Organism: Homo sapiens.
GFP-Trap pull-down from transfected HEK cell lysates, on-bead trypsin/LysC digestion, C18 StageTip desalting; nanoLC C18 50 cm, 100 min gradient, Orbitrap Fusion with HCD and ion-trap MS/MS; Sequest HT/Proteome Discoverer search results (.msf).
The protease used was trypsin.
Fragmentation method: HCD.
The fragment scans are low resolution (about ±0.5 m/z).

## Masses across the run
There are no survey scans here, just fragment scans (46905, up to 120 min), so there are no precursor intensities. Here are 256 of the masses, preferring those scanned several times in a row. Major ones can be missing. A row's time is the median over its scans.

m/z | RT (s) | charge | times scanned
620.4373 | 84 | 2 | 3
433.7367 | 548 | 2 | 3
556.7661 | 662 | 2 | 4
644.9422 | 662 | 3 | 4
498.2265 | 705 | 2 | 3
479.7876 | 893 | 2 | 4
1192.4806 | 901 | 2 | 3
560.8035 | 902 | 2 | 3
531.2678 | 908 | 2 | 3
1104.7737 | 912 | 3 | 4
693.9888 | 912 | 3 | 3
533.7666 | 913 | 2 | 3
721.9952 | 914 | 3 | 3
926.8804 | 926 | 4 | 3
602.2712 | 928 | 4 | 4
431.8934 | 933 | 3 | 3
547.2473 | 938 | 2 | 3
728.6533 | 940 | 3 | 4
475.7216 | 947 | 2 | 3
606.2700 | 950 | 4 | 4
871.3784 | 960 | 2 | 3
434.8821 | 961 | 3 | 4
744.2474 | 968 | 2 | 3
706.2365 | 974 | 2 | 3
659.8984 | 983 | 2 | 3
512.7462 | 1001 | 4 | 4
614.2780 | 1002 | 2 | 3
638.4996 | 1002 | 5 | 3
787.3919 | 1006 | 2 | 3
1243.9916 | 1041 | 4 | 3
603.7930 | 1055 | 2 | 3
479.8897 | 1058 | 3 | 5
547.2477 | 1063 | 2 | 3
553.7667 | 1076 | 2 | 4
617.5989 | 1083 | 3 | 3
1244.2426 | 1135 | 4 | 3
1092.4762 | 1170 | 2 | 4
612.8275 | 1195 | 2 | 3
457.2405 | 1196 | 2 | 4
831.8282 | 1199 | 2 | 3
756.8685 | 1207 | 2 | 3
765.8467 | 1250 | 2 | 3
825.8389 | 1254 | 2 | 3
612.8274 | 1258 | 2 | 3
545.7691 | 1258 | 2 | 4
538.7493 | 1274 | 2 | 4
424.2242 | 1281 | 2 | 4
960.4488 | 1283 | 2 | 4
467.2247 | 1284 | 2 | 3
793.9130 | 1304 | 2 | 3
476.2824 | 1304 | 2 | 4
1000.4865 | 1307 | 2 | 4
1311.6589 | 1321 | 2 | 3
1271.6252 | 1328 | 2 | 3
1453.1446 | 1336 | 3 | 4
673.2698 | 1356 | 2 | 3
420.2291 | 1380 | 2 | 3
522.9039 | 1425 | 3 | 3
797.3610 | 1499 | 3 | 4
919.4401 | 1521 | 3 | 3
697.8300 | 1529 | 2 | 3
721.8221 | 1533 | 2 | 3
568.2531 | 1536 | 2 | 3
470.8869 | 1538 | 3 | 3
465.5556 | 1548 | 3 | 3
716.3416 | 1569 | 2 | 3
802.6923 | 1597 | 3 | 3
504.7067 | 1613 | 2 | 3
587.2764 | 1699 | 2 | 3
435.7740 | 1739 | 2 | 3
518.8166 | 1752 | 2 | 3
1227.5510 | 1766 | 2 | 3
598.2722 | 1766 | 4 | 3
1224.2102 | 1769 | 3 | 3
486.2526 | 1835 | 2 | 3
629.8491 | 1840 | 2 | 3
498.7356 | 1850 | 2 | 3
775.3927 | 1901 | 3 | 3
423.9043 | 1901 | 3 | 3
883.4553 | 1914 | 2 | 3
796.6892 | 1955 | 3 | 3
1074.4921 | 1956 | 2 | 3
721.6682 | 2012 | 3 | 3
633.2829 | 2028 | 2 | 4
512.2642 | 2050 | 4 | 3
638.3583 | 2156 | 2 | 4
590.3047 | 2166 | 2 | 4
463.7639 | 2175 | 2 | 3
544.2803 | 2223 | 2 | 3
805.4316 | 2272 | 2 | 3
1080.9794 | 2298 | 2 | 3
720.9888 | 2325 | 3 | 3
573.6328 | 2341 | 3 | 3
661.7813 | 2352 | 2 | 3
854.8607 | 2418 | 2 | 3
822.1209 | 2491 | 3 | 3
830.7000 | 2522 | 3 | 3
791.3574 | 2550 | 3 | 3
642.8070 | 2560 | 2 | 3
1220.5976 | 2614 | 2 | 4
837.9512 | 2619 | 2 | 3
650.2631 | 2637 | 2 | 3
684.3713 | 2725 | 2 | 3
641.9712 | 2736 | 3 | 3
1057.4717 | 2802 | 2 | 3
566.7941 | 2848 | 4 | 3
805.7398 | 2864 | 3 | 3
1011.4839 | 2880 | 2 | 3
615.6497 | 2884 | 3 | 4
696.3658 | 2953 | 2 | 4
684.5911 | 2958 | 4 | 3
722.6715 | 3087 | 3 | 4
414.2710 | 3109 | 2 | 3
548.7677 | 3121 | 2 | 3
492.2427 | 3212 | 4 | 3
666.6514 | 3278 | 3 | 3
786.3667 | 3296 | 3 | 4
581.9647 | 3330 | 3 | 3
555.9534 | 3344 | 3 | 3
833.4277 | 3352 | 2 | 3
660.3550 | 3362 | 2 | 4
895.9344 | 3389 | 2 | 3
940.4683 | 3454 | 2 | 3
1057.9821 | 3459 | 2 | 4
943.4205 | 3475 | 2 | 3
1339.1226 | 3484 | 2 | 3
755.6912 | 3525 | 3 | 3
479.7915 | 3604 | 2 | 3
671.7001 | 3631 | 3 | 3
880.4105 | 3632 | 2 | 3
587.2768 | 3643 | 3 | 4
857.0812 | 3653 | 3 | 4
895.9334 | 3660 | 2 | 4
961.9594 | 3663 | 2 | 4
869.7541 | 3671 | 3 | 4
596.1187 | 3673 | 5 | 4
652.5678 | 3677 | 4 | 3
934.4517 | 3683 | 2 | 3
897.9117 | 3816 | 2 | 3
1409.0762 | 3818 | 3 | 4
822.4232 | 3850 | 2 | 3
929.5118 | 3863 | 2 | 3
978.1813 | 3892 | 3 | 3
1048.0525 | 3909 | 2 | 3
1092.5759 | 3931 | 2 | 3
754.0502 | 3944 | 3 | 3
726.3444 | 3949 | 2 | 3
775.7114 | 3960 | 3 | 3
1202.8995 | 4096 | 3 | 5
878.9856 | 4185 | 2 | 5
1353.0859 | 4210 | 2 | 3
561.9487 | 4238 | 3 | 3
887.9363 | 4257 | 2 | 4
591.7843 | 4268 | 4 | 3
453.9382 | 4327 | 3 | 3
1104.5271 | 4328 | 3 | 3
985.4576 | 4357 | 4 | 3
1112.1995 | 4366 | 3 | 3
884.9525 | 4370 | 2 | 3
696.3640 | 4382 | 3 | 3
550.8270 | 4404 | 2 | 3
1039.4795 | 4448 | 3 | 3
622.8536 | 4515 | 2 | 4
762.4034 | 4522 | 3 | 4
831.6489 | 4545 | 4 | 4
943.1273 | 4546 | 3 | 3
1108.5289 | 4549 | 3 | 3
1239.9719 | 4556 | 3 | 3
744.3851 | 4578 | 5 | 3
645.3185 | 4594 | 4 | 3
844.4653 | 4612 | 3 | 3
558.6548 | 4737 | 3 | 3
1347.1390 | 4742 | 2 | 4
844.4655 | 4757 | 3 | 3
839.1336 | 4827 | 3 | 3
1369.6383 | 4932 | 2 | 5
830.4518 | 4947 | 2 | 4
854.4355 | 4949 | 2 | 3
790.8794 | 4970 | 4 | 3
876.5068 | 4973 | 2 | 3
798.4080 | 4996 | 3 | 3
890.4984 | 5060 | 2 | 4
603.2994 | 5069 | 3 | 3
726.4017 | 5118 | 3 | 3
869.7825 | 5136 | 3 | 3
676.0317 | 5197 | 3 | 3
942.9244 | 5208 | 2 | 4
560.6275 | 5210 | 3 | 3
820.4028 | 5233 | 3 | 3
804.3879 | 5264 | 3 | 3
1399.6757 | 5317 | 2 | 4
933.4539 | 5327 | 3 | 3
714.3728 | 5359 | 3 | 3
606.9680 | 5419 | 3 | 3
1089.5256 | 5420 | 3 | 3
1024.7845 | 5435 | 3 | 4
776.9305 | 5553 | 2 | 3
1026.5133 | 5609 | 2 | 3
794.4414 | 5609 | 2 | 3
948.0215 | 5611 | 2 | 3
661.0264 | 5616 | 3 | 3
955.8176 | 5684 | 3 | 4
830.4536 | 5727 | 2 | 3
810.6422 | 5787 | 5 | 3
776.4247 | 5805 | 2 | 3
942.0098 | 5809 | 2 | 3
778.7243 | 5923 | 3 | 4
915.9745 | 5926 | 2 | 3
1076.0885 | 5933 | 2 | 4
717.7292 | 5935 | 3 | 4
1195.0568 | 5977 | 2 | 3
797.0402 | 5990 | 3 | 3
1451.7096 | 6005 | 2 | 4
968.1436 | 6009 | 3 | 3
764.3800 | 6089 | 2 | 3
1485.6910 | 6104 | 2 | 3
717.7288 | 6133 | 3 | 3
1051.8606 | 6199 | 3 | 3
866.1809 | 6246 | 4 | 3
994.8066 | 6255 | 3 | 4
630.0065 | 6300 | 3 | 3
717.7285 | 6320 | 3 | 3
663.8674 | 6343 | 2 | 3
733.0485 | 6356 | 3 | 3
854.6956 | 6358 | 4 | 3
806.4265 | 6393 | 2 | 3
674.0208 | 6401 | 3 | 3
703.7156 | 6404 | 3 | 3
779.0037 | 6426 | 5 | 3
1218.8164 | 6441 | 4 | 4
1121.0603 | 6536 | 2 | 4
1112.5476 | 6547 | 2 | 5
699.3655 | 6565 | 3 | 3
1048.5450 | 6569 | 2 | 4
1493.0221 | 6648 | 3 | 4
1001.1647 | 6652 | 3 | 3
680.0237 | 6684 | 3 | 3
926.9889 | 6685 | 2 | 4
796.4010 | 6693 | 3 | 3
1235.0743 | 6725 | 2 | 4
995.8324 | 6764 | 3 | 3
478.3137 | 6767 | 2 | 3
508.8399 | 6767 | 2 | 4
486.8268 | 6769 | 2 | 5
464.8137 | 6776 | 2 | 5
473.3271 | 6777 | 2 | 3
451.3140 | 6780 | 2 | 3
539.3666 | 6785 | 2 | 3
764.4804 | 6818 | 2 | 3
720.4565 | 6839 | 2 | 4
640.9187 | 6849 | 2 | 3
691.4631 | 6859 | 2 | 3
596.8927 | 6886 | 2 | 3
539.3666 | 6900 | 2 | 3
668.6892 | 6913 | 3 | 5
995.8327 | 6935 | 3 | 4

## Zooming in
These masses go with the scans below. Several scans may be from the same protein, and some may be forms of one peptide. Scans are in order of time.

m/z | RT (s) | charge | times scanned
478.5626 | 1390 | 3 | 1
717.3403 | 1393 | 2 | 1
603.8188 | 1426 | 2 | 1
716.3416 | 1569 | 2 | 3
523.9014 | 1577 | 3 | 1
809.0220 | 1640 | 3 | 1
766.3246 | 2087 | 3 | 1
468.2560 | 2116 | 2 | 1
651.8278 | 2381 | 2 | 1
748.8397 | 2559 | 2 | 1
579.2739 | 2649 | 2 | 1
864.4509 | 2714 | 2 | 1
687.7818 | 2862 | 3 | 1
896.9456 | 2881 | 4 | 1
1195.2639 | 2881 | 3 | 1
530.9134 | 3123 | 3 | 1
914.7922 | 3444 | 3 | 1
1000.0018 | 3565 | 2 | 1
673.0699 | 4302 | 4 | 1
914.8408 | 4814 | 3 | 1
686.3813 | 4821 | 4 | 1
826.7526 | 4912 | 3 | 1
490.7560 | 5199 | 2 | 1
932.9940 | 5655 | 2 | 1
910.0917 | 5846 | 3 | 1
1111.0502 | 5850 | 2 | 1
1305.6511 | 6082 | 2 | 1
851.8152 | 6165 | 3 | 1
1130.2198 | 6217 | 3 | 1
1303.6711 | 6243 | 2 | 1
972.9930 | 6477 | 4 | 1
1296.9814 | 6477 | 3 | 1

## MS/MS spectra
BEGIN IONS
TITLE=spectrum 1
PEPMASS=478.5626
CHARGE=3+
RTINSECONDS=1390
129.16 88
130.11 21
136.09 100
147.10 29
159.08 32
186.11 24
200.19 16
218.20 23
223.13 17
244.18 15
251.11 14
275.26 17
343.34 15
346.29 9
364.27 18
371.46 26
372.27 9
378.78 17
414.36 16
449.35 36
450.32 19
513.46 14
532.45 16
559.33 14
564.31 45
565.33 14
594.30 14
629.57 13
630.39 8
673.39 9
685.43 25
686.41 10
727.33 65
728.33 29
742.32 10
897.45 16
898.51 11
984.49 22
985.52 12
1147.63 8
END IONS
Assigned peaks: 136.09: imm. Y; 129.16: y1-H2O; 727.33: y6; 564.31: y5; 449.35: y4 or y8++; 159.08: b2; 728.33: y6 iso1; 147.10: y1; 984.49: y9; 364.27: y6++; 275.26: y2; 897.45: y8; 594.30: b6; 565.33: y5 iso1; 898.51: y8 iso1; 346.29: y3; 1147.63: y10
Candidate peptides:
- TGQYSGIYDCAKK 90%

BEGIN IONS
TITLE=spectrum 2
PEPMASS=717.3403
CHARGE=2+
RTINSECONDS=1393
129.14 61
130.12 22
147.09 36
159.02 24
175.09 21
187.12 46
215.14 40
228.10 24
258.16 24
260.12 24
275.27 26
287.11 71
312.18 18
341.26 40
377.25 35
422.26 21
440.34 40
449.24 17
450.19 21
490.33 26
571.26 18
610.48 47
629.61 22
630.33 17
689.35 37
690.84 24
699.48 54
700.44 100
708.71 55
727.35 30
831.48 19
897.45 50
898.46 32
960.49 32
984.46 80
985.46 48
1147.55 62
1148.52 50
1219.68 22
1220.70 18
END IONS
The same neutral mass as scan 1, at another charge and at about the same time. Recurring here: that scan's b2, y1, y2, y6, y8, y9 and y10.
Assigned peaks: 984.46: y9; 287.11: b3; 1147.55: y10; 129.14: y1-H2O; 708.71: precursor-H2O++; 897.45: y8; 1148.52: y10 iso1; 689.35: b7-H2O; 147.09: y1; 898.46: y8 iso1; 727.35: y6; 275.27: y2; 159.02: b2; 258.16: y2-NH3; 422.26: a4; 450.19: b4; 449.24: y4
Candidate peptides:
- TGQYSGIYDCAKK 90%

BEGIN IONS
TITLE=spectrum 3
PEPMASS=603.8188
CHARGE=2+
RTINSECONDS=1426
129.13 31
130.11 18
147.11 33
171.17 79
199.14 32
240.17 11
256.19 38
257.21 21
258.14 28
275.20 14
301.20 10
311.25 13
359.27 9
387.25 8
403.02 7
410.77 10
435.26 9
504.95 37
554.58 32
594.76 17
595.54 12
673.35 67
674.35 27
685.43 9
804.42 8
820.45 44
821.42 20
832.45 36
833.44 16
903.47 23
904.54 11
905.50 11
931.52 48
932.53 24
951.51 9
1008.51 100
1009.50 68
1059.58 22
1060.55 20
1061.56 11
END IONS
Assigned peaks: 1008.51: y9; 171.17: a2; 1009.50: y9 iso1; 673.35: y6; 931.52: b9; 820.45: y7; 256.19: b3; 504.95: y9++; 147.11: y1; 199.14: b2; 554.58: y10++; 129.13: y1-H2O; 258.14: y2-H2O; 674.35: y6 iso1; 932.53: b9 iso1; 903.47: a9; 1060.55: b10; 821.42: y7 iso1; 594.76: precursor-H2O++; 1061.56: b10 iso1; 410.77: y7++; 359.27: a4; 951.51: y8; 387.25: b4
Candidate peptides:
- VVGMFPSRGEK 99%

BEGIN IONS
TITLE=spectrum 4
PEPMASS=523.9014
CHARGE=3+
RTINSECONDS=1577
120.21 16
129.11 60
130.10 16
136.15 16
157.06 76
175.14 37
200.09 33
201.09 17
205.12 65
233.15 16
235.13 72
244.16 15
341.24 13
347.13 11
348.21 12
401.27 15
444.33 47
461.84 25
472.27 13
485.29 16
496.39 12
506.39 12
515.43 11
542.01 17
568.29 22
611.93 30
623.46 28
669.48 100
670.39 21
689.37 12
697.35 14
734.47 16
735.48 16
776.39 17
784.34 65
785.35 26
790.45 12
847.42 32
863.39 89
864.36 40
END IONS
Assigned peaks: 669.48: y12++; 863.39: y7; 157.06: y1-H2O; 205.12: a2; 864.36: y7 iso1; 175.14: y1; 611.93: y11++; 233.15: b2; 136.15: imm. Y; 401.27: y3; 472.27: y4; 496.39: y8++; 689.37: b13-H2O++ or b7-H2O; 348.21: b3
Candidate peptides:
- TMDAGCKPYMAPER 90%

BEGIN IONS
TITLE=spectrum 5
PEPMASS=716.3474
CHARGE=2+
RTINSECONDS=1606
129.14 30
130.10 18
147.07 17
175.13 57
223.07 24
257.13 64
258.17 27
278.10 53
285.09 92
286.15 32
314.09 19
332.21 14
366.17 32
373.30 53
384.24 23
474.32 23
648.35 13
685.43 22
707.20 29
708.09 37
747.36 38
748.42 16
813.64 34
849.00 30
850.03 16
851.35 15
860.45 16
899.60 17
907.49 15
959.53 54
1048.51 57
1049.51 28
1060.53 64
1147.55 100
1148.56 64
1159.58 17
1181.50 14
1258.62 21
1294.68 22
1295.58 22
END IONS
Assigned peaks: 1147.55: y10; 285.09: b2; 1148.56: y10 iso1; 257.13: a2; 175.13: y1; 1048.51: y9; 278.10: y2; 747.36: y6; 366.17: b3-H2O; 707.20: precursor-H2O++; 1049.51: y9 iso1; 384.24: b3; 685.43: b6; 1294.68: y11; 1295.58: y11 iso1; 860.45: y7; 748.42: y6 iso1
Candidate peptides:
- HFVGMLPEKDCR 90%

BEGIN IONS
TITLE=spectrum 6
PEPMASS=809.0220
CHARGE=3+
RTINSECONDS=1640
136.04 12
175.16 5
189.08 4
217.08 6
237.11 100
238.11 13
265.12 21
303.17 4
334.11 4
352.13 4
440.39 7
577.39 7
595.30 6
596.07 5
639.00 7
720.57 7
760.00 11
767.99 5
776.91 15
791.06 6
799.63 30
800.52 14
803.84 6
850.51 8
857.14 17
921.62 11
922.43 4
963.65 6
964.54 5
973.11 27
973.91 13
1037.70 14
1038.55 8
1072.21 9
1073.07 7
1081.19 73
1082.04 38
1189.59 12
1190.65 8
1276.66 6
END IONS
Assigned peaks: 237.11: a2; 1081.19: y18++; 799.63: y13++; 973.11: y16++; 265.12: b2; 857.14: y14++; 1037.70: y17++; 1189.59: y9; 136.04: imm. Y; 921.62: y15++; 1072.21: y18-H2O++; 850.51: y6; 1190.65: y9 iso1; 440.39: y3; 639.00: y10++; 577.39: y4; 720.57: y11++; 595.30: y9++; 963.65: y7; 1276.66: y10; 352.13: b3; 334.11: b3-H2O; 303.17: y2
Candidate peptides:
- TYSECEDGTYSPEISWHHRK 90%

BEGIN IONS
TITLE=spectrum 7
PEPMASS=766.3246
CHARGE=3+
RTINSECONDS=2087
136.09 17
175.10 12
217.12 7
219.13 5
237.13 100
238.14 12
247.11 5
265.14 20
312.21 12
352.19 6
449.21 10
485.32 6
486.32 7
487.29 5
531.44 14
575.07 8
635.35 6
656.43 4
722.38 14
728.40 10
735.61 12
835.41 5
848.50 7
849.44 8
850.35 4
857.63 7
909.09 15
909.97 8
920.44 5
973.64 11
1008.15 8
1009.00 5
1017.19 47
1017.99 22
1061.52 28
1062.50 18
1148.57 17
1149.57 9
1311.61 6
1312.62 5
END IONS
Relative to scan 6, the neutral mass is about 128.09 Da lighter. Shared peaks include that scan's b2 and b3. Moved by the same mass: scan 6's y2 to 175.10 (y1 here), y3 to 312.21 (y2 here), y4 to 449.21 (y3 here), y6 to 722.38 (y5 here), y7 to 835.41 (y6 here).
Assigned peaks: 237.13: a2; 1017.19: y17++; 1061.52: y8; 265.14: b2; 1062.50: y8 iso1; 1148.57: y9; 136.09: imm. Y; 909.09: y15++; 722.38: y5; 531.44: y8++; 735.61: y12++; 175.10: y1; 312.21: y2; 973.64: y16++; 449.21: y3; 1149.57: y9 iso1; 1008.15: y17-H2O++; 575.07: y9++ or b10++; 848.50: y14-H2O++; 857.63: y14++; 635.35: y4; 352.19: b3; 1311.61: y10; 835.41: y6; 247.11: b2-H2O; 1312.62: y10 iso1; 656.43: y10++
Candidate peptides:
- TYSECEDGTYSPEISWHHR 90%

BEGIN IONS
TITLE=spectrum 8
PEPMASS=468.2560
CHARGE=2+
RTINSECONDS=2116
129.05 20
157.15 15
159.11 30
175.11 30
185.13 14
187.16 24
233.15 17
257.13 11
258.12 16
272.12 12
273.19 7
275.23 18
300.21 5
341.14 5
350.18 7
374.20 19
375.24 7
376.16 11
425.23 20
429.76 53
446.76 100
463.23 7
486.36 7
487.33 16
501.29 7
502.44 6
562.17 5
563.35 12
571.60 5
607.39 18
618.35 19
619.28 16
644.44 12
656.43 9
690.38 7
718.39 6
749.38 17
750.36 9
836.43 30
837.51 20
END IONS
Assigned peaks: 836.43: y7; 159.11: a2; 187.16: b2; 129.05: y1-H2O; 837.51: y7 iso1; 618.35: y5; 374.20: y3; 275.23: y2; 749.38: y6; 258.12: y2-NH3; 487.33: y4; 257.13: y2-H2O; 750.36: y6 iso1; 300.21: b3-H2O; 562.17: b5
Candidate peptides:
- VSMMLVQK 99%

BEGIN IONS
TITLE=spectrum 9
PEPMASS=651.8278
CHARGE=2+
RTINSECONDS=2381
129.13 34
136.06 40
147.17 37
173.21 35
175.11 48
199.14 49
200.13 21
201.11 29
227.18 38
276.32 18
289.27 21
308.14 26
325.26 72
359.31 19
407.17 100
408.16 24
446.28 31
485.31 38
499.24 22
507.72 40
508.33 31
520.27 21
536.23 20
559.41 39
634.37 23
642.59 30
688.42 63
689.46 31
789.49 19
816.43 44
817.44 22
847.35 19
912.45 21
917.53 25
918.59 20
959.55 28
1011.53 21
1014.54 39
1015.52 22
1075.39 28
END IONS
Assigned peaks: 688.42: y6; 175.11: y1 or b2; 816.43: y7; 507.72: y9++; 1014.54: y9; 559.41: y5; 147.17: a2; 446.28: y4; 689.46: y6 iso1; 642.59: precursor-H2O++; 917.53: y8; 817.44: y7 iso1; 289.27: b4; 536.23: y10++; 359.31: y3
Candidate peptides:
- ACGGPTQELSALR 90%

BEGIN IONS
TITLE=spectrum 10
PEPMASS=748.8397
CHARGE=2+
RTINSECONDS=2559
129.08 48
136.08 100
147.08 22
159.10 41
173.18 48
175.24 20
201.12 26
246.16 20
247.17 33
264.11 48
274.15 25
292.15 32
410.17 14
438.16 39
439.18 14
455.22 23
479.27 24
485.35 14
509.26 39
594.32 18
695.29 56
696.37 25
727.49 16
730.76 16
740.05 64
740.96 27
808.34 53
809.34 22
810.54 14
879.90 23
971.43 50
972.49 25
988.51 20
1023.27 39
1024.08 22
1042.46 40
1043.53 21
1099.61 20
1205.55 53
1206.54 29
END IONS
Assigned peaks: 136.08: imm. Y; 740.05: precursor-H2O++; 695.29: y6; 808.34: y7; 1205.55: y10; 971.43: y8; 264.11: a2; 129.08: y1-H2O; 1042.46: y9; 509.26: b4-NH3; 438.16: b3-NH3; 292.15: b2; 1206.54: y10 iso1; 972.49: y8 iso1; 274.15: b2-H2O; 696.37: y6 iso1; 479.27: y4; 455.22: b3; 147.08: y1; 809.34: y7 iso1; 1043.53: y9 iso1; 594.32: y5; 439.18: b3-NH3 iso1
Candidate peptides:
- QYYAYLTDTQCK 90%

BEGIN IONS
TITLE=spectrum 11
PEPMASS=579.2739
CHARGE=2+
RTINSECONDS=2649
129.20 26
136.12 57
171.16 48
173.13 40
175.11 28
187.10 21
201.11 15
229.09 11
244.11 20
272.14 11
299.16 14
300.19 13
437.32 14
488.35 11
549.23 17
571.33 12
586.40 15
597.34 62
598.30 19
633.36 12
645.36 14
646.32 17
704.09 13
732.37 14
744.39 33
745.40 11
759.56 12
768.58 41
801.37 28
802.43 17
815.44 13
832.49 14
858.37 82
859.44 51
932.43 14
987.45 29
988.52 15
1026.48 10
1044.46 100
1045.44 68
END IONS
Assigned peaks: 1044.46: y10; 858.37: y8; 1045.44: y10 iso1; 597.34: y5; 136.12: imm. Y; 859.44: y8 iso1; 171.16: b2; 744.39: y6; 987.45: y9; 801.37: y7; 175.11: y1; 598.30: y5 iso1; 802.43: y7 iso1; 988.52: y9 iso1; 437.32: y3; 299.16: y5++; 300.19: b3; 745.40: y6 iso1; 272.14: a3; 1026.48: y10-H2O
Candidate peptides:
- IGEGGFGCVYR 90%

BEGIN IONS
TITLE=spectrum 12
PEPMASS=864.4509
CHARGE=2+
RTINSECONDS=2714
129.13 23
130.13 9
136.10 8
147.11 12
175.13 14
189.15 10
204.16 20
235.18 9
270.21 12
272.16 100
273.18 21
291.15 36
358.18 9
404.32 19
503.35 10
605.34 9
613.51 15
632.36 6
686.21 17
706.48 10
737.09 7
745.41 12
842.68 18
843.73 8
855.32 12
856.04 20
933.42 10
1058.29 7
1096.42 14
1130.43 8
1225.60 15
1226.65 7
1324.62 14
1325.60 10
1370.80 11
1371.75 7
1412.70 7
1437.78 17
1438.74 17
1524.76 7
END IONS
Assigned peaks: 291.15: y3; 129.13: b2; 204.16: y2; 404.32: y4; 1437.78: b13; 686.21: y12++; 1438.74: b13 iso1; 613.51: b11++; 1225.60: b11; 1324.62: b12; 1096.42: b10; 855.32: precursor-H2O++; 147.11: y1; 1370.80: y12; 503.35: y5; 1325.60: b12 iso1; 358.18: b4; 1226.65: b11 iso1; 1371.75: y12 iso1; 1524.76: b14; 632.36: y6
Candidate peptides:
- AGQTPQERVEEVLSGK 99%

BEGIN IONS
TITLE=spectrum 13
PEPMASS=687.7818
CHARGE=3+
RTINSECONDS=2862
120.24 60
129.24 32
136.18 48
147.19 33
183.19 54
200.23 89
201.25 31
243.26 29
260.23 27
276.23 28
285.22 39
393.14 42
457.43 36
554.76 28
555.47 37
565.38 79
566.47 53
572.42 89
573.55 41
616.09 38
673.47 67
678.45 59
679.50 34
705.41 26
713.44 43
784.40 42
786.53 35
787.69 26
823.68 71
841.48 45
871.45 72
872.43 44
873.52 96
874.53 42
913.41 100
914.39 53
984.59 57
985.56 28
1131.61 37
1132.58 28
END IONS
Assigned peaks: none made
Candidate peptides: unassigned

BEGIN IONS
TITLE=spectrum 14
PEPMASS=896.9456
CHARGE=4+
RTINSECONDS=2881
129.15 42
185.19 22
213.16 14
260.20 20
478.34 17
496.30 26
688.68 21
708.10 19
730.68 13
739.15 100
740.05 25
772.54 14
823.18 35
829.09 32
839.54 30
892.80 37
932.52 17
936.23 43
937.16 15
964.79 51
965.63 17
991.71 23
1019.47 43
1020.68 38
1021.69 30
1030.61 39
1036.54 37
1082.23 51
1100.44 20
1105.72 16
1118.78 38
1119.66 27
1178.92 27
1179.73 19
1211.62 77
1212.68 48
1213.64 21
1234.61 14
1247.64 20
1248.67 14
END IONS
Assigned peaks: 1211.62: b10-NH3; 964.79: y18++; 1082.23: y29+++; 1212.68: b10-NH3 iso1; 1019.47: y9; 936.23: y17++; 129.15: y1-H2O; 1118.78: y10; 1036.54: y28+++; 892.80: precursor-H2O++++; 823.18: b22+++; 829.09: b14++ or y23+++; 1178.92: y22++; 1119.66: y10 iso1; 496.30: y4; 991.71: b18++; 185.19: a2; 688.68: y12++ or b19-H2O+++; 1100.44: b9; 260.20: y2; 1247.64: y11; 708.10: b12++; 478.34: b4 or y4-H2O; 932.52: y8; 1105.72: b20++; 772.54: b13++; 1248.67: y11 iso1; 213.16: b2
Candidate peptides:
- VLQHYQESDKGEELGPGN[+0.9840]VQKEVSSSFDHVIK 35%
- VLQHYQESDKGEELGPGNVQKEVSSSFDHVIK at M+1 30%
- VLQHYQESDKGEELGPGNVQ[+0.9840]KEVSSSFDHVIK 30%

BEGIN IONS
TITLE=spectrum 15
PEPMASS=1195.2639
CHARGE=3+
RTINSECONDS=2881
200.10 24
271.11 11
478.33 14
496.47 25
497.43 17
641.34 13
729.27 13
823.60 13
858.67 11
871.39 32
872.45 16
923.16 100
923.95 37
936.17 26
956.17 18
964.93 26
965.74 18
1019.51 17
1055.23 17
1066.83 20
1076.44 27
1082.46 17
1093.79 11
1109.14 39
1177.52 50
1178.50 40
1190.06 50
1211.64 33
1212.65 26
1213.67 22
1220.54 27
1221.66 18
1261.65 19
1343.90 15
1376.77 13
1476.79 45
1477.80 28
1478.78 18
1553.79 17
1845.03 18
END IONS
Assigned peaks: 1109.14: b30+++; 1211.64: b10-NH3; 1212.65: b10-NH3 iso1; 964.93: y18++; 936.17: y17++; 496.47: y4; 1553.79: y28++; 1019.51: y9; 1082.46: b9-H2O; 1343.90: y25++; 478.33: b4 or y4-H2O; 641.34: b5
Candidate peptides:
- VLQHYQESDKGEELGPGNVQKEVSSSFDHVIK 90%

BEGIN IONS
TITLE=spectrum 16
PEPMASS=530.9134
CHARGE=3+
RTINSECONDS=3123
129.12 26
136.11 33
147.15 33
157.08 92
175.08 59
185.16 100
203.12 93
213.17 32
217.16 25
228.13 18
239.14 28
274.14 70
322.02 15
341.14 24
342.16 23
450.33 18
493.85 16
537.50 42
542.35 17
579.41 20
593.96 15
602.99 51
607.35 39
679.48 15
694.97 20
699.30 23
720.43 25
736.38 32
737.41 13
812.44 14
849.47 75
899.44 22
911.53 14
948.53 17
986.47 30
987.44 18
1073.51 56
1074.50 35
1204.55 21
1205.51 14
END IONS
Assigned peaks: 203.12: b2; 274.14: b3; 175.08: a2; 1073.51: y9; 602.99: y10++; 537.50: y9++; 1074.50: y9 iso1; 147.15: y1; 136.11: imm. Y; 736.38: y6; 986.47: y8; 129.12: y1-H2O; 899.44: y7; 1204.55: y10; 694.97: y12++; 987.44: y8 iso1; 450.33: y7++; 542.35: y4; 493.85: y8++; 593.96: y10-H2O++; 679.48: y5; 1205.51: y10 iso1; 737.41: y6 iso1
Candidate peptides:
- SDALMSSYGHTFFK 99%

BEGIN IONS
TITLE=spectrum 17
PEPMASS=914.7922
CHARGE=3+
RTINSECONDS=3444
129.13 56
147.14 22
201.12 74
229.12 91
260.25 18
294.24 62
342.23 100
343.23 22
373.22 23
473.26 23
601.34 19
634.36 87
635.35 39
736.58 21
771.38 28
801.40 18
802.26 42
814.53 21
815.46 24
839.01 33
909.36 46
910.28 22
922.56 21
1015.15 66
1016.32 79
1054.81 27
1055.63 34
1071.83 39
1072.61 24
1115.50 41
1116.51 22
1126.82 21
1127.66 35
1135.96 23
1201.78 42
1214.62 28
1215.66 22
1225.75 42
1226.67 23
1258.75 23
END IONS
Assigned peaks: 342.23: b3; 229.12: b2; 634.36: y5; 1016.32: y8; 201.12: a2; 1015.15: y17++; 294.24: y2; 129.13: y1-H2O; 1115.50: y9; 635.35: y5 iso1; 1071.83: y18++; 839.01: y21+++; 771.38: y6 or b7; 1214.62: y10; 1054.81: b18++; 473.26: b4; 1135.96: y19++; 1215.66: y10 iso1; 1116.51: y9 iso1; 147.14: y1; 736.58: y12++; 814.53: b14++; 922.56: y15++; 601.34: b5; 801.40: y20+++
Candidate peptides:
- DILMQIGKQEDEKVVNMHPQDFK 99%

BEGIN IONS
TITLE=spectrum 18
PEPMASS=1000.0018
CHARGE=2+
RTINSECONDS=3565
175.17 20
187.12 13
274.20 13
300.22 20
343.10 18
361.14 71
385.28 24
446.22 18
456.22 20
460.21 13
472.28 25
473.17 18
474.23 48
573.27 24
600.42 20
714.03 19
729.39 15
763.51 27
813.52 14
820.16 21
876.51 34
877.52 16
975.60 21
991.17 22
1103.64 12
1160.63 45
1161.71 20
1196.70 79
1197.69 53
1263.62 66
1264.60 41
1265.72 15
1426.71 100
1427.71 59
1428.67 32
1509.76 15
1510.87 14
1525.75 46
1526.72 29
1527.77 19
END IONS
Assigned peaks: 1426.71: y12; 361.14: b4; 1263.62: y11; 1427.71: y12 iso1; 474.23: b5; 1525.75: y13; 1160.63: y10; 1264.60: y11 iso1; 876.51: y7; 1526.72: y13 iso1; 763.51: y13++; 472.28: y4; 385.28: y3; 573.27: b6; 991.17: precursor-H2O++; 975.60: y8; 820.16: y14++; 456.22: b5-H2O; 1161.71: y10 iso1; 600.42: y5; 175.17: y1 or b2; 714.03: y12++; 1527.77: b14; 446.22: a5; 343.10: b4-H2O; 877.52: y7 iso1; 1509.76: b14-H2O; 729.39: y6; 1510.87: b14-H2O iso1; 1103.64: y9
Candidate peptides:
- SSGEIVYCGQVFEKSPLR 90%

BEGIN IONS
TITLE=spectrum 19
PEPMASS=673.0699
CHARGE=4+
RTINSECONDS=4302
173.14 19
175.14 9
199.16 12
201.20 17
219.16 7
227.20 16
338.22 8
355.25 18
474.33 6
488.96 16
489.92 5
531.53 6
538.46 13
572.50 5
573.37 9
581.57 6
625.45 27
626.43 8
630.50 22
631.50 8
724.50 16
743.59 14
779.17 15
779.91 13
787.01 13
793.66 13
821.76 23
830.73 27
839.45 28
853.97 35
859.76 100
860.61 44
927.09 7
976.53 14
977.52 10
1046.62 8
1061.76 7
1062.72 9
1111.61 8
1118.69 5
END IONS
Assigned peaks: 859.76: y22+++; 839.45: y7; 830.73: y21+++; 625.45: y5; 173.14: a2; 201.20: b2; 488.96: y8++; 724.50: y6; 976.53: y8; 538.46: y4 or y9++; 977.52: y8 iso1; 175.14: y1; 338.22: y2; 1046.62: y18++; 626.43: y5 iso1
Candidate peptides:
- ISM[+15.9949]FCHVE[-18.0106]PEQVICVHDVSSIYR 20%
- ISM[+15.9949]FCHVEPE[-18.0106]QVICVHDVSSIYR 15%

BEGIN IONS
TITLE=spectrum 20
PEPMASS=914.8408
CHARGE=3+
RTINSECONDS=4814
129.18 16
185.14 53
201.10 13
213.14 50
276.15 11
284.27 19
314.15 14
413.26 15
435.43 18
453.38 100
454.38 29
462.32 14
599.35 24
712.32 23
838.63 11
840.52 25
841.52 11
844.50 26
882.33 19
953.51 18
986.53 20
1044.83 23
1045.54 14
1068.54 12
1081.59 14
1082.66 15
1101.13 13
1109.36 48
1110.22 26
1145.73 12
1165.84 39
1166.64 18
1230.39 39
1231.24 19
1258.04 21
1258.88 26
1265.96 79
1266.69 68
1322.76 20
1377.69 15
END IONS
Assigned peaks: 1265.96: y21++; 185.14: a2; 213.14: b2; 1109.36: y18++; 1165.84: y19++; 1230.39: y20++; 844.50: y21+++; 840.52: y6; 599.35: y4; 1044.83: y17++; 712.32: y5; 1322.76: y10; 284.27: b3; 953.51: y7; 413.26: b4; 1081.59: y8; 462.32: y3; 1068.54: b9; 276.15: y2; 841.52: y6 iso1
Candidate peptides:
- VLAELEQERPGVVLQQLQLHWTR 99%

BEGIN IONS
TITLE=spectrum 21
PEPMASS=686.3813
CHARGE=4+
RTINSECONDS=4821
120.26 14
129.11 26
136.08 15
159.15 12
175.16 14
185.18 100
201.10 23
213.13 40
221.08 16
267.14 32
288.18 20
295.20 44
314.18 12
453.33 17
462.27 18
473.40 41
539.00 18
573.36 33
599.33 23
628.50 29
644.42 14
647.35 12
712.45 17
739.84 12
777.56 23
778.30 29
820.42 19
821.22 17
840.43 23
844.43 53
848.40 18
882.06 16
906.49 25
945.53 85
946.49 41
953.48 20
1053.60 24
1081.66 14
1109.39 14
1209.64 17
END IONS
The same neutral mass as scan 20, in a different charge state and at about the same time. Shared peaks include scan 20's y3, y4, y5, y6, y7, y8, y18++ and y21+++.
Assigned peaks: 185.18: a2; 844.43: y21+++; 213.13: b2; 599.33: y4; 840.43: y6; 777.56: y19+++; 953.48: y7; 820.42: y20+++; 462.27: y3; 712.45: y5; 1209.64: y9; 882.06: y22+++; 1109.39: y18++; 1081.66: y8; 175.16: y1; 159.15: imm. W; 739.84: y18+++
Candidate peptides:
- VLAELEQERPGVVLQQLQLHWTR 99%

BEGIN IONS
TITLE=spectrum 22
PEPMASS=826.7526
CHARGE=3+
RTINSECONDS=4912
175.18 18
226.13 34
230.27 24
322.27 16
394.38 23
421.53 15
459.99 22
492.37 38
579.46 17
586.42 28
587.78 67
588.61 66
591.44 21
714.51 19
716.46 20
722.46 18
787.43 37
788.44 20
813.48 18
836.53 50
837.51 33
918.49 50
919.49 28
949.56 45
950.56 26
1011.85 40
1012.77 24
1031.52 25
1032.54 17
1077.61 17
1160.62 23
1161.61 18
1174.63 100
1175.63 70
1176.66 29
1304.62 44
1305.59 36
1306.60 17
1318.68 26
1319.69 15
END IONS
Assigned peaks: 1174.63: y10; 1175.63: y10 iso1; 587.78: y10++; 918.49: b8; 836.53: y7; 949.56: y8; 1304.62: b12; 492.37: y4; 787.43: b7; 1305.59: b12 iso1; 837.51: y7 iso1; 919.49: b8 iso1; 1318.68: y12; 950.56: y8 iso1; 1031.52: b9; 230.27: a2; 394.38: b7++; 1160.62: b10; 459.99: b8++; 591.44: y5; 716.46: b6; 788.44: b7 iso1; 175.18: y1; 1161.61: b10 iso1; 722.46: y6; 1077.61: y9; 1032.54: b9 iso1; 322.27: y2; 1319.69: y12 iso1
Candidate peptides:
- TRMQAQAMLEGSPQLNMVGLFR 99%

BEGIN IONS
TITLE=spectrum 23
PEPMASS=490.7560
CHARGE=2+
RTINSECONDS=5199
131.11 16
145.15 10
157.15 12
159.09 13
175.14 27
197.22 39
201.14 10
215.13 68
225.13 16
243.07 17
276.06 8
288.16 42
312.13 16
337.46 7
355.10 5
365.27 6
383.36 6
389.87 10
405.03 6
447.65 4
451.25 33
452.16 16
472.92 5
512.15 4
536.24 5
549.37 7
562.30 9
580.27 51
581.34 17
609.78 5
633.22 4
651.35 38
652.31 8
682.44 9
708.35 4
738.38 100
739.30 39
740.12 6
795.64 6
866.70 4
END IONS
Assigned peaks: 738.38: y6; 215.13: a2; 580.27: y4; 288.16: y2; 739.30: y6 iso1; 651.35: y5; 451.25: y3; 175.14: y1; 581.34: y4 iso1; 243.07: b2; 312.13: b3-H2O; 225.13: b2-H2O; 157.15: y1-H2O; 562.30: y4-H2O; 652.31: y5 iso1; 512.15: b5-H2O
Candidate peptides:
- ELSAEYLR 99%

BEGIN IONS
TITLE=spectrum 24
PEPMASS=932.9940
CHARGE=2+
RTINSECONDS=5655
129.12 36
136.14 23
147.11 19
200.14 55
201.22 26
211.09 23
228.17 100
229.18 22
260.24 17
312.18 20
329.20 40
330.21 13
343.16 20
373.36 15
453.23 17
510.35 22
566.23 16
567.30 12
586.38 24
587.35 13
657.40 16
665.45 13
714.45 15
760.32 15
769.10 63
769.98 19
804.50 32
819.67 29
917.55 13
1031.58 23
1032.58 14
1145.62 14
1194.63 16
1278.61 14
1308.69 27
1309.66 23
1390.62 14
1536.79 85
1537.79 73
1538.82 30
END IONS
Assigned peaks: 228.17: b2; 1536.79: y12; 1537.79: y12 iso1; 769.10: y12++; 200.14: a2; 329.20: b3; 129.12: y1-H2O; 804.50: y6; 819.67: y13++; 1308.69: y10; 1309.66: y10 iso1; 136.14: imm. Y; 211.09: b2-NH3; 1031.58: y8; 510.35: y4; 312.18: b3-NH3; 147.11: y1; 260.24: y2; 657.40: y5; 1194.63: y9; 373.36: y3; 1032.58: y8 iso1; 917.55: y7
Candidate peptides:
- NLTPMNYNIFFHLLK 99%

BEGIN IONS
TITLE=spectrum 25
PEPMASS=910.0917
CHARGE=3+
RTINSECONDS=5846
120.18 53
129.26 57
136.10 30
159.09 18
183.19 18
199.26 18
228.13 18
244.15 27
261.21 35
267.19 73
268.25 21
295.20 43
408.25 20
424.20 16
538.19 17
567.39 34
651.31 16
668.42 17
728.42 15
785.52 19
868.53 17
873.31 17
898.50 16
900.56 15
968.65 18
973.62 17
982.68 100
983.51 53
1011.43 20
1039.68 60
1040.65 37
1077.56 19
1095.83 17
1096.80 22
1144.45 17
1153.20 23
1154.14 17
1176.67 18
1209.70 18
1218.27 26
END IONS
Assigned peaks: 982.68: y17++; 267.19: a2; 1039.68: y18++; 129.26: y1-H2O; 120.18: imm. F; 295.20: b2; 261.21: y2; 136.10: imm. Y; 244.15: y2-NH3; 1153.20: y20++; 408.25: y3; 1176.67: y9; 538.19: b4; 973.62: y17-H2O++; 868.53: y15++; 651.31: b5; 424.20: b3; 900.56: y7
Candidate peptides:
- FFENLNPMGSASEKEFTDYLFNK 90%

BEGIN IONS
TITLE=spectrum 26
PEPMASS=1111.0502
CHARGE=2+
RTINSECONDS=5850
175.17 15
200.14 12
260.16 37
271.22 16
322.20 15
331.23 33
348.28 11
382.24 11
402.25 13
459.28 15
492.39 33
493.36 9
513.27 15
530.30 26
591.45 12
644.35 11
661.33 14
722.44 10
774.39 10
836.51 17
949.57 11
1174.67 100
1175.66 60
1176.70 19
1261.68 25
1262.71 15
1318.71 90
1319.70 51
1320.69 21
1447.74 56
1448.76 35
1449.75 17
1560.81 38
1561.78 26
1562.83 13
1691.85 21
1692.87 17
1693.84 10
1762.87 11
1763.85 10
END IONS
Compared with scan 22, the neutral mass is about 257.15 Da lighter. Shared peaks include that scan's y2, y4, y5, y6, y7, y8, y10 and y12. Shifted by that mass: that scan's b6 to 459.28 (b4 here), b7 to 530.30 (b5 here), b8 to 661.33 (b6 here), b9 to 774.39 (b7 here).
Assigned peaks: 1174.67: y10; 1318.71: y12; 1175.66: y10 iso1; 1447.74: y13; 1319.70: y12 iso1; 1560.81: y14; 260.16: b2; 1448.76: y13 iso1; 331.23: b3; 492.39: y4; 530.30: b5; 1561.78: y14 iso1; 1261.68: y11; 1691.85: y15; 836.51: y7; 1692.87: y15 iso1; 175.17: y1; 459.28: b4; 322.20: y2; 1262.71: y11 iso1; 513.27: b5-NH3; 661.33: b6; 591.45: y5; 949.57: y8; 1762.87: y16; 644.35: b6-NH3; 722.44: y6; 1763.85: y16 iso1; 774.39: b7; 493.36: y4 iso1
Candidate peptides:
- MQAQAMLEGSPQLNMVGLFR 99%

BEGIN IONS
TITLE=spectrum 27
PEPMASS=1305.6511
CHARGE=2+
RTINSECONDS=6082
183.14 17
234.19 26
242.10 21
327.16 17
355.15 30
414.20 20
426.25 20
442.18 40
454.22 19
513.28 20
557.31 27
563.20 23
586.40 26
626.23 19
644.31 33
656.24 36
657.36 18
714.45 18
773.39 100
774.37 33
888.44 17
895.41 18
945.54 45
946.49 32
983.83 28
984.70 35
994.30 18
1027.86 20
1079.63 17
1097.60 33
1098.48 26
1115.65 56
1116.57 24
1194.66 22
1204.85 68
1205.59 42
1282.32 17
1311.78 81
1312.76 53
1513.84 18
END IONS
Assigned peaks: 773.39: y7; 1311.78: y13; 1204.85: y25++; 1115.65: y11; 1312.76: y13 iso1; 945.54: y9; 656.24: y13++; 644.31: b7; 1097.60: b12; 774.37: y7 iso1; 946.49: y9 iso1; 557.31: b6; 1098.48: b12 iso1; 234.19: y2; 1116.57: y11 iso1; 563.20: y5; 1027.86: y21++; 426.25: b5-H2O; 626.23: b7-H2O; 1513.84: y15; 1079.63: b12-H2O; 888.44: y8
Candidate peptides:
- AMPSGLSPGALDSDPVGLGDPLSEISK 90%

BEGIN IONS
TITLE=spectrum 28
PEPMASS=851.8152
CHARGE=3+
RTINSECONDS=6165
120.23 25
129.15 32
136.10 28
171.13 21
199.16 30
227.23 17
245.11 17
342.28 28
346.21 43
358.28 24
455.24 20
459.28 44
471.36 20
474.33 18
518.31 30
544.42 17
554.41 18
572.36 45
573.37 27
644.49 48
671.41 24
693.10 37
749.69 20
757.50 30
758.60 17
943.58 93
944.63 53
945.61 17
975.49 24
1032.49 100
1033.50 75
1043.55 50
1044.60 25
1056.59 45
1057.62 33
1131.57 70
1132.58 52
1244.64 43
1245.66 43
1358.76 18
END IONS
Assigned peaks: 943.58: y9; 944.63: y9 iso1; 1043.55: b9; 644.49: y6; 1056.59: y10; 693.10: b12++; 1057.62: y10 iso1; 757.50: y7; 573.37: y5; 1044.60: b9 iso1; 171.13: b3++; 749.69: b13++; 474.33: y4; 758.60: y7 iso1
Candidate peptides:
- KVLDKNMTIPEDILGEIAVSIVR 90%

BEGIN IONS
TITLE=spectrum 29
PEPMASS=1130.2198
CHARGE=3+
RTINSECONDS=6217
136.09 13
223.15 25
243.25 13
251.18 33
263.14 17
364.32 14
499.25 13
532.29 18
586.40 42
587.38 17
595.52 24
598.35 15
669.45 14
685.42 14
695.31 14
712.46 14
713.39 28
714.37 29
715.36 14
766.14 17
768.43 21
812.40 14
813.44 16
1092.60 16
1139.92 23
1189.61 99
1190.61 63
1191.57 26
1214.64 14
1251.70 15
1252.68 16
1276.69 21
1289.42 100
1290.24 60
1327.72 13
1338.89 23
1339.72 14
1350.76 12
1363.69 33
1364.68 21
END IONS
Assigned peaks: 1289.42: y25++; 1189.61: y11; 1190.61: y11 iso1; 1363.69: y13; 251.18: b2; 713.39: b6; 223.15: a2; 595.52: y11++; 1338.89: y26++; 1364.68: y13 iso1; 1276.69: y12; 532.29: b5-H2O; 1092.60: y10; 712.46: y6; 695.31: b6-H2O or y6-NH3; 812.40: b7; 364.32: b3; 136.09: imm. Y
Candidate peptides:
- SYIEGYVPSQADVAVFEAVSSPPPADLCHALR 90%

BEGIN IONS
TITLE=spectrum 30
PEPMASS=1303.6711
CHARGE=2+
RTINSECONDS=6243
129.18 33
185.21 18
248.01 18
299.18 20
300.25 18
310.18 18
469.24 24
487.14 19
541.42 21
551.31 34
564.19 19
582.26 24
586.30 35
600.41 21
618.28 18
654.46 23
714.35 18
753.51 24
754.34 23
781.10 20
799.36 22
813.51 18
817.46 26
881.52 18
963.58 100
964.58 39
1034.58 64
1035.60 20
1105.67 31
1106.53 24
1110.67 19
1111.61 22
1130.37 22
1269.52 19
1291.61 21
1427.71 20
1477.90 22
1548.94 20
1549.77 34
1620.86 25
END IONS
Assigned peaks: 963.58: y8; 1034.58: y9; 964.58: y8 iso1; 551.31: y4; 129.18: y1-H2O; 1105.67: y10; 817.46: b8; 1106.53: y10 iso1; 753.51: y6; 1111.61: b12-H2O; 799.36: b8-H2O; 1477.90: y13; 1291.61: y11; 600.41: b6-H2O; 1548.94: y14; 1035.60: y9 iso1; 299.18: b3-H2O; 487.14: b5-H2O; 618.28: b6; 310.18: y2
Candidate peptides:
- STQSTLQAGLAADAWAAPIAMQIYK 90%

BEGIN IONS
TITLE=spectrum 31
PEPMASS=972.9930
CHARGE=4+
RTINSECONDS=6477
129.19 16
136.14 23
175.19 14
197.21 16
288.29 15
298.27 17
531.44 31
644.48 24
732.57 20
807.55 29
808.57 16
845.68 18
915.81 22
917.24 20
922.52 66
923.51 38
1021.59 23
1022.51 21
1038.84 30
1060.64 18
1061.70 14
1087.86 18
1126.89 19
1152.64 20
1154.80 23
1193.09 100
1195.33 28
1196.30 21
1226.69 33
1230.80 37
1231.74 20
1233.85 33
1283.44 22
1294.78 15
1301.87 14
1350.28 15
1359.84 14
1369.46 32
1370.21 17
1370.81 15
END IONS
Assigned peaks: 922.52: y7; 923.51: y7 iso1; 1230.80: y21++; 1369.46: b24++; 531.44: y4; 807.55: y6; 1195.33: y20++; 644.48: y5; 136.14: imm. Y; 1021.59: y8; 732.57: b6; 1152.64: y9; 1060.64: b9; 1087.86: y18++; 845.68: b7; 808.57: y6 iso1; 288.29: y2; 1294.78: y22++; 1061.70: b9 iso1; 1301.87: b11; 175.19: y1
Candidate peptides:
- KYLEVVLNTLQQASQAQVDKSDYDMVDYLNELR 90%

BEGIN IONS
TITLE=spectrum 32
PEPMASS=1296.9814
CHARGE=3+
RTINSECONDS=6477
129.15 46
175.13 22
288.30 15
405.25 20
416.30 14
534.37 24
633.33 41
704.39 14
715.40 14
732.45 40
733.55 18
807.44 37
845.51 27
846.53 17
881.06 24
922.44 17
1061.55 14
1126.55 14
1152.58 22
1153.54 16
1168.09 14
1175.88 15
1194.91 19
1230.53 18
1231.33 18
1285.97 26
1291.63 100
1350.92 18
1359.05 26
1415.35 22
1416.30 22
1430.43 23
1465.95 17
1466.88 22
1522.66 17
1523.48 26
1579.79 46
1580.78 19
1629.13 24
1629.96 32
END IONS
Same neutral mass as scan 31, at another charge and at about the same time. Shared peaks include scan 31's b6, b7, y1, y2, y6, y7, y9 and y21++.
Assigned peaks: 633.33: b5; 732.45: b6; 807.44: y6; 845.51: b7; 1359.05: y23++; 881.06: y14++; 534.37: b4; 1629.13: y28++; 175.13: y1; 1415.35: y24++; 1152.58: y9; 405.25: b3; 733.55: b6 iso1; 1230.53: y21++; 1465.95: y25++; 846.53: b7 iso1; 922.44: y7; 1522.66: y26++; 1153.54: y9 iso1; 288.30: y2; 704.39: a6; 715.40: b6-NH3 or b12++
Candidate peptides:
- KYLEVVLNTLQQASQAQVDKSDYDMVDYLNELR 99%

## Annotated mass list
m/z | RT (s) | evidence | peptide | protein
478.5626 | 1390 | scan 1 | TGQYSGIYDCAKK | SLC25A24
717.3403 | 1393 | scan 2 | TGQYSGIYDCAKK | SLC25A24
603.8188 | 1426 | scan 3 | VVGMFPSRGEK | TFB2M
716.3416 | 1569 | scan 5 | HFVGMLPEKDCR | DSTN
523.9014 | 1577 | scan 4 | TMDAGCKPYMAPER | MAP2K3
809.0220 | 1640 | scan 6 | TYSECEDGTYSPEISWHHRK | PTDSS1
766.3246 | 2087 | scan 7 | TYSECEDGTYSPEISWHHR | PTDSS1
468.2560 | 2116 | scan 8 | VSMMLVQK | THADA
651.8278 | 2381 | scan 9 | ACGGPTQELSALR | PLEKHG4
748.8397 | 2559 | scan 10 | QYYAYLTDTQCK | PTDSS1
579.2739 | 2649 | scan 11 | IGEGGFGCVYR | IRAK1
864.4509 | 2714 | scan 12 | AGQTPQERVEEVLSGK | FAR1
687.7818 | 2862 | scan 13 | unknown | -
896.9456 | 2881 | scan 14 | VLQHYQESDKGEELGPGN[+0.9840]VQKEVSSSFDHVIK (modification uncertain) | MTCH2
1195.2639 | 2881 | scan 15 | VLQHYQESDKGEELGPGNVQKEVSSSFDHVIK | MTCH2
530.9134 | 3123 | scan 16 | SDALMSSYGHTFFK | PLEKHG4
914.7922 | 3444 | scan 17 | DILMQIGKQEDEKVVNMHPQDFK | TFB2M
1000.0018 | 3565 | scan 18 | SSGEIVYCGQVFEKSPLR | RPL18A
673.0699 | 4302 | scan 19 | ISM[+15.9949]FCHVE[-18.0106]PEQVICVHDVSSIYR (only a guess) | CTPS1, if the peptide is right
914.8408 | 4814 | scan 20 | VLAELEQERPGVVLQQLQLHWTR | PLEKHG4
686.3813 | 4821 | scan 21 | VLAELEQERPGVVLQQLQLHWTR | PLEKHG4
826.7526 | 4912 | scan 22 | TRMQAQAMLEGSPQLNMVGLFR | SLC25A24
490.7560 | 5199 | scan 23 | ELSAEYLR | BOLA2
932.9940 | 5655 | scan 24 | NLTPMNYNIFFHLLK | TFB2M
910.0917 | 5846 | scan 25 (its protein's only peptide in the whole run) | FFENLNPMGSASEKEFTDYLFNK | SOS2 (rests on one peptide)
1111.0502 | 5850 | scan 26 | MQAQAMLEGSPQLNMVGLFR | SLC25A24
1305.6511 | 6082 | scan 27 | AMPSGLSPGALDSDPVGLGDPLSEISK | PLEKHG4
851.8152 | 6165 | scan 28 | KVLDKNMTIPEDILGEIAVSIVR | MAP2K3
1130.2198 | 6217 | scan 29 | SYIEGYVPSQADVAVFEAVSSPPPADLCHALR | EEF1B2
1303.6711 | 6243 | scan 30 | STQSTLQAGLAADAWAAPIAMQIYK | IRAK1
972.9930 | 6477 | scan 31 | KYLEVVLNTLQQASQAQVDKSDYDMVDYLNELR | KPNB1
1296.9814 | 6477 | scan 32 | KYLEVVLNTLQQASQAQVDKSDYDMVDYLNELR | KPNB1

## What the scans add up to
- Scans 1, 2, 22 and 26: 3 peptides of Mitochondrial adenyl nucleotide antiporter SLC25A24 (SLC25A24, Q6NUK1). These scans cover residues 321-333 and 411-432 of its 477 residues.
- Scans 3, 17 and 24: 3 peptides of Dimethyladenosine transferase 2, mitochondrial (TFB2M, Q9H5Q4). These scans cover residues 191-201, 311-325 and 349-371 of its 396 residues.
- Scans 4 and 28: 2 peptides of Dual specificity mitogen-activated protein kinase kinase 3 (MAP2K3, P46734). These scans cover residues 153-175 and 222-235 of its 347 residues.
- Scans 6, 7 and 10: 3 peptides of Phosphatidylserine synthase 1 (PTDSS1, P48651). These scans cover residues 337-348 and 415-434 of its 473 residues.
- Scans 9, 16, 20, 21 and 27: 4 peptides of Puratrophin-1 (PLEKHG4, Q58EX7). These scans cover residues 136-162, 575-597, 831-844 and 880-892 of its 1191 residues.
- Scans 11 and 30: 2 peptides of Interleukin-1 receptor-associated kinase 1 (IRAK1, P51617). These scans cover residues 218-228 and 451-475 of its 712 residues.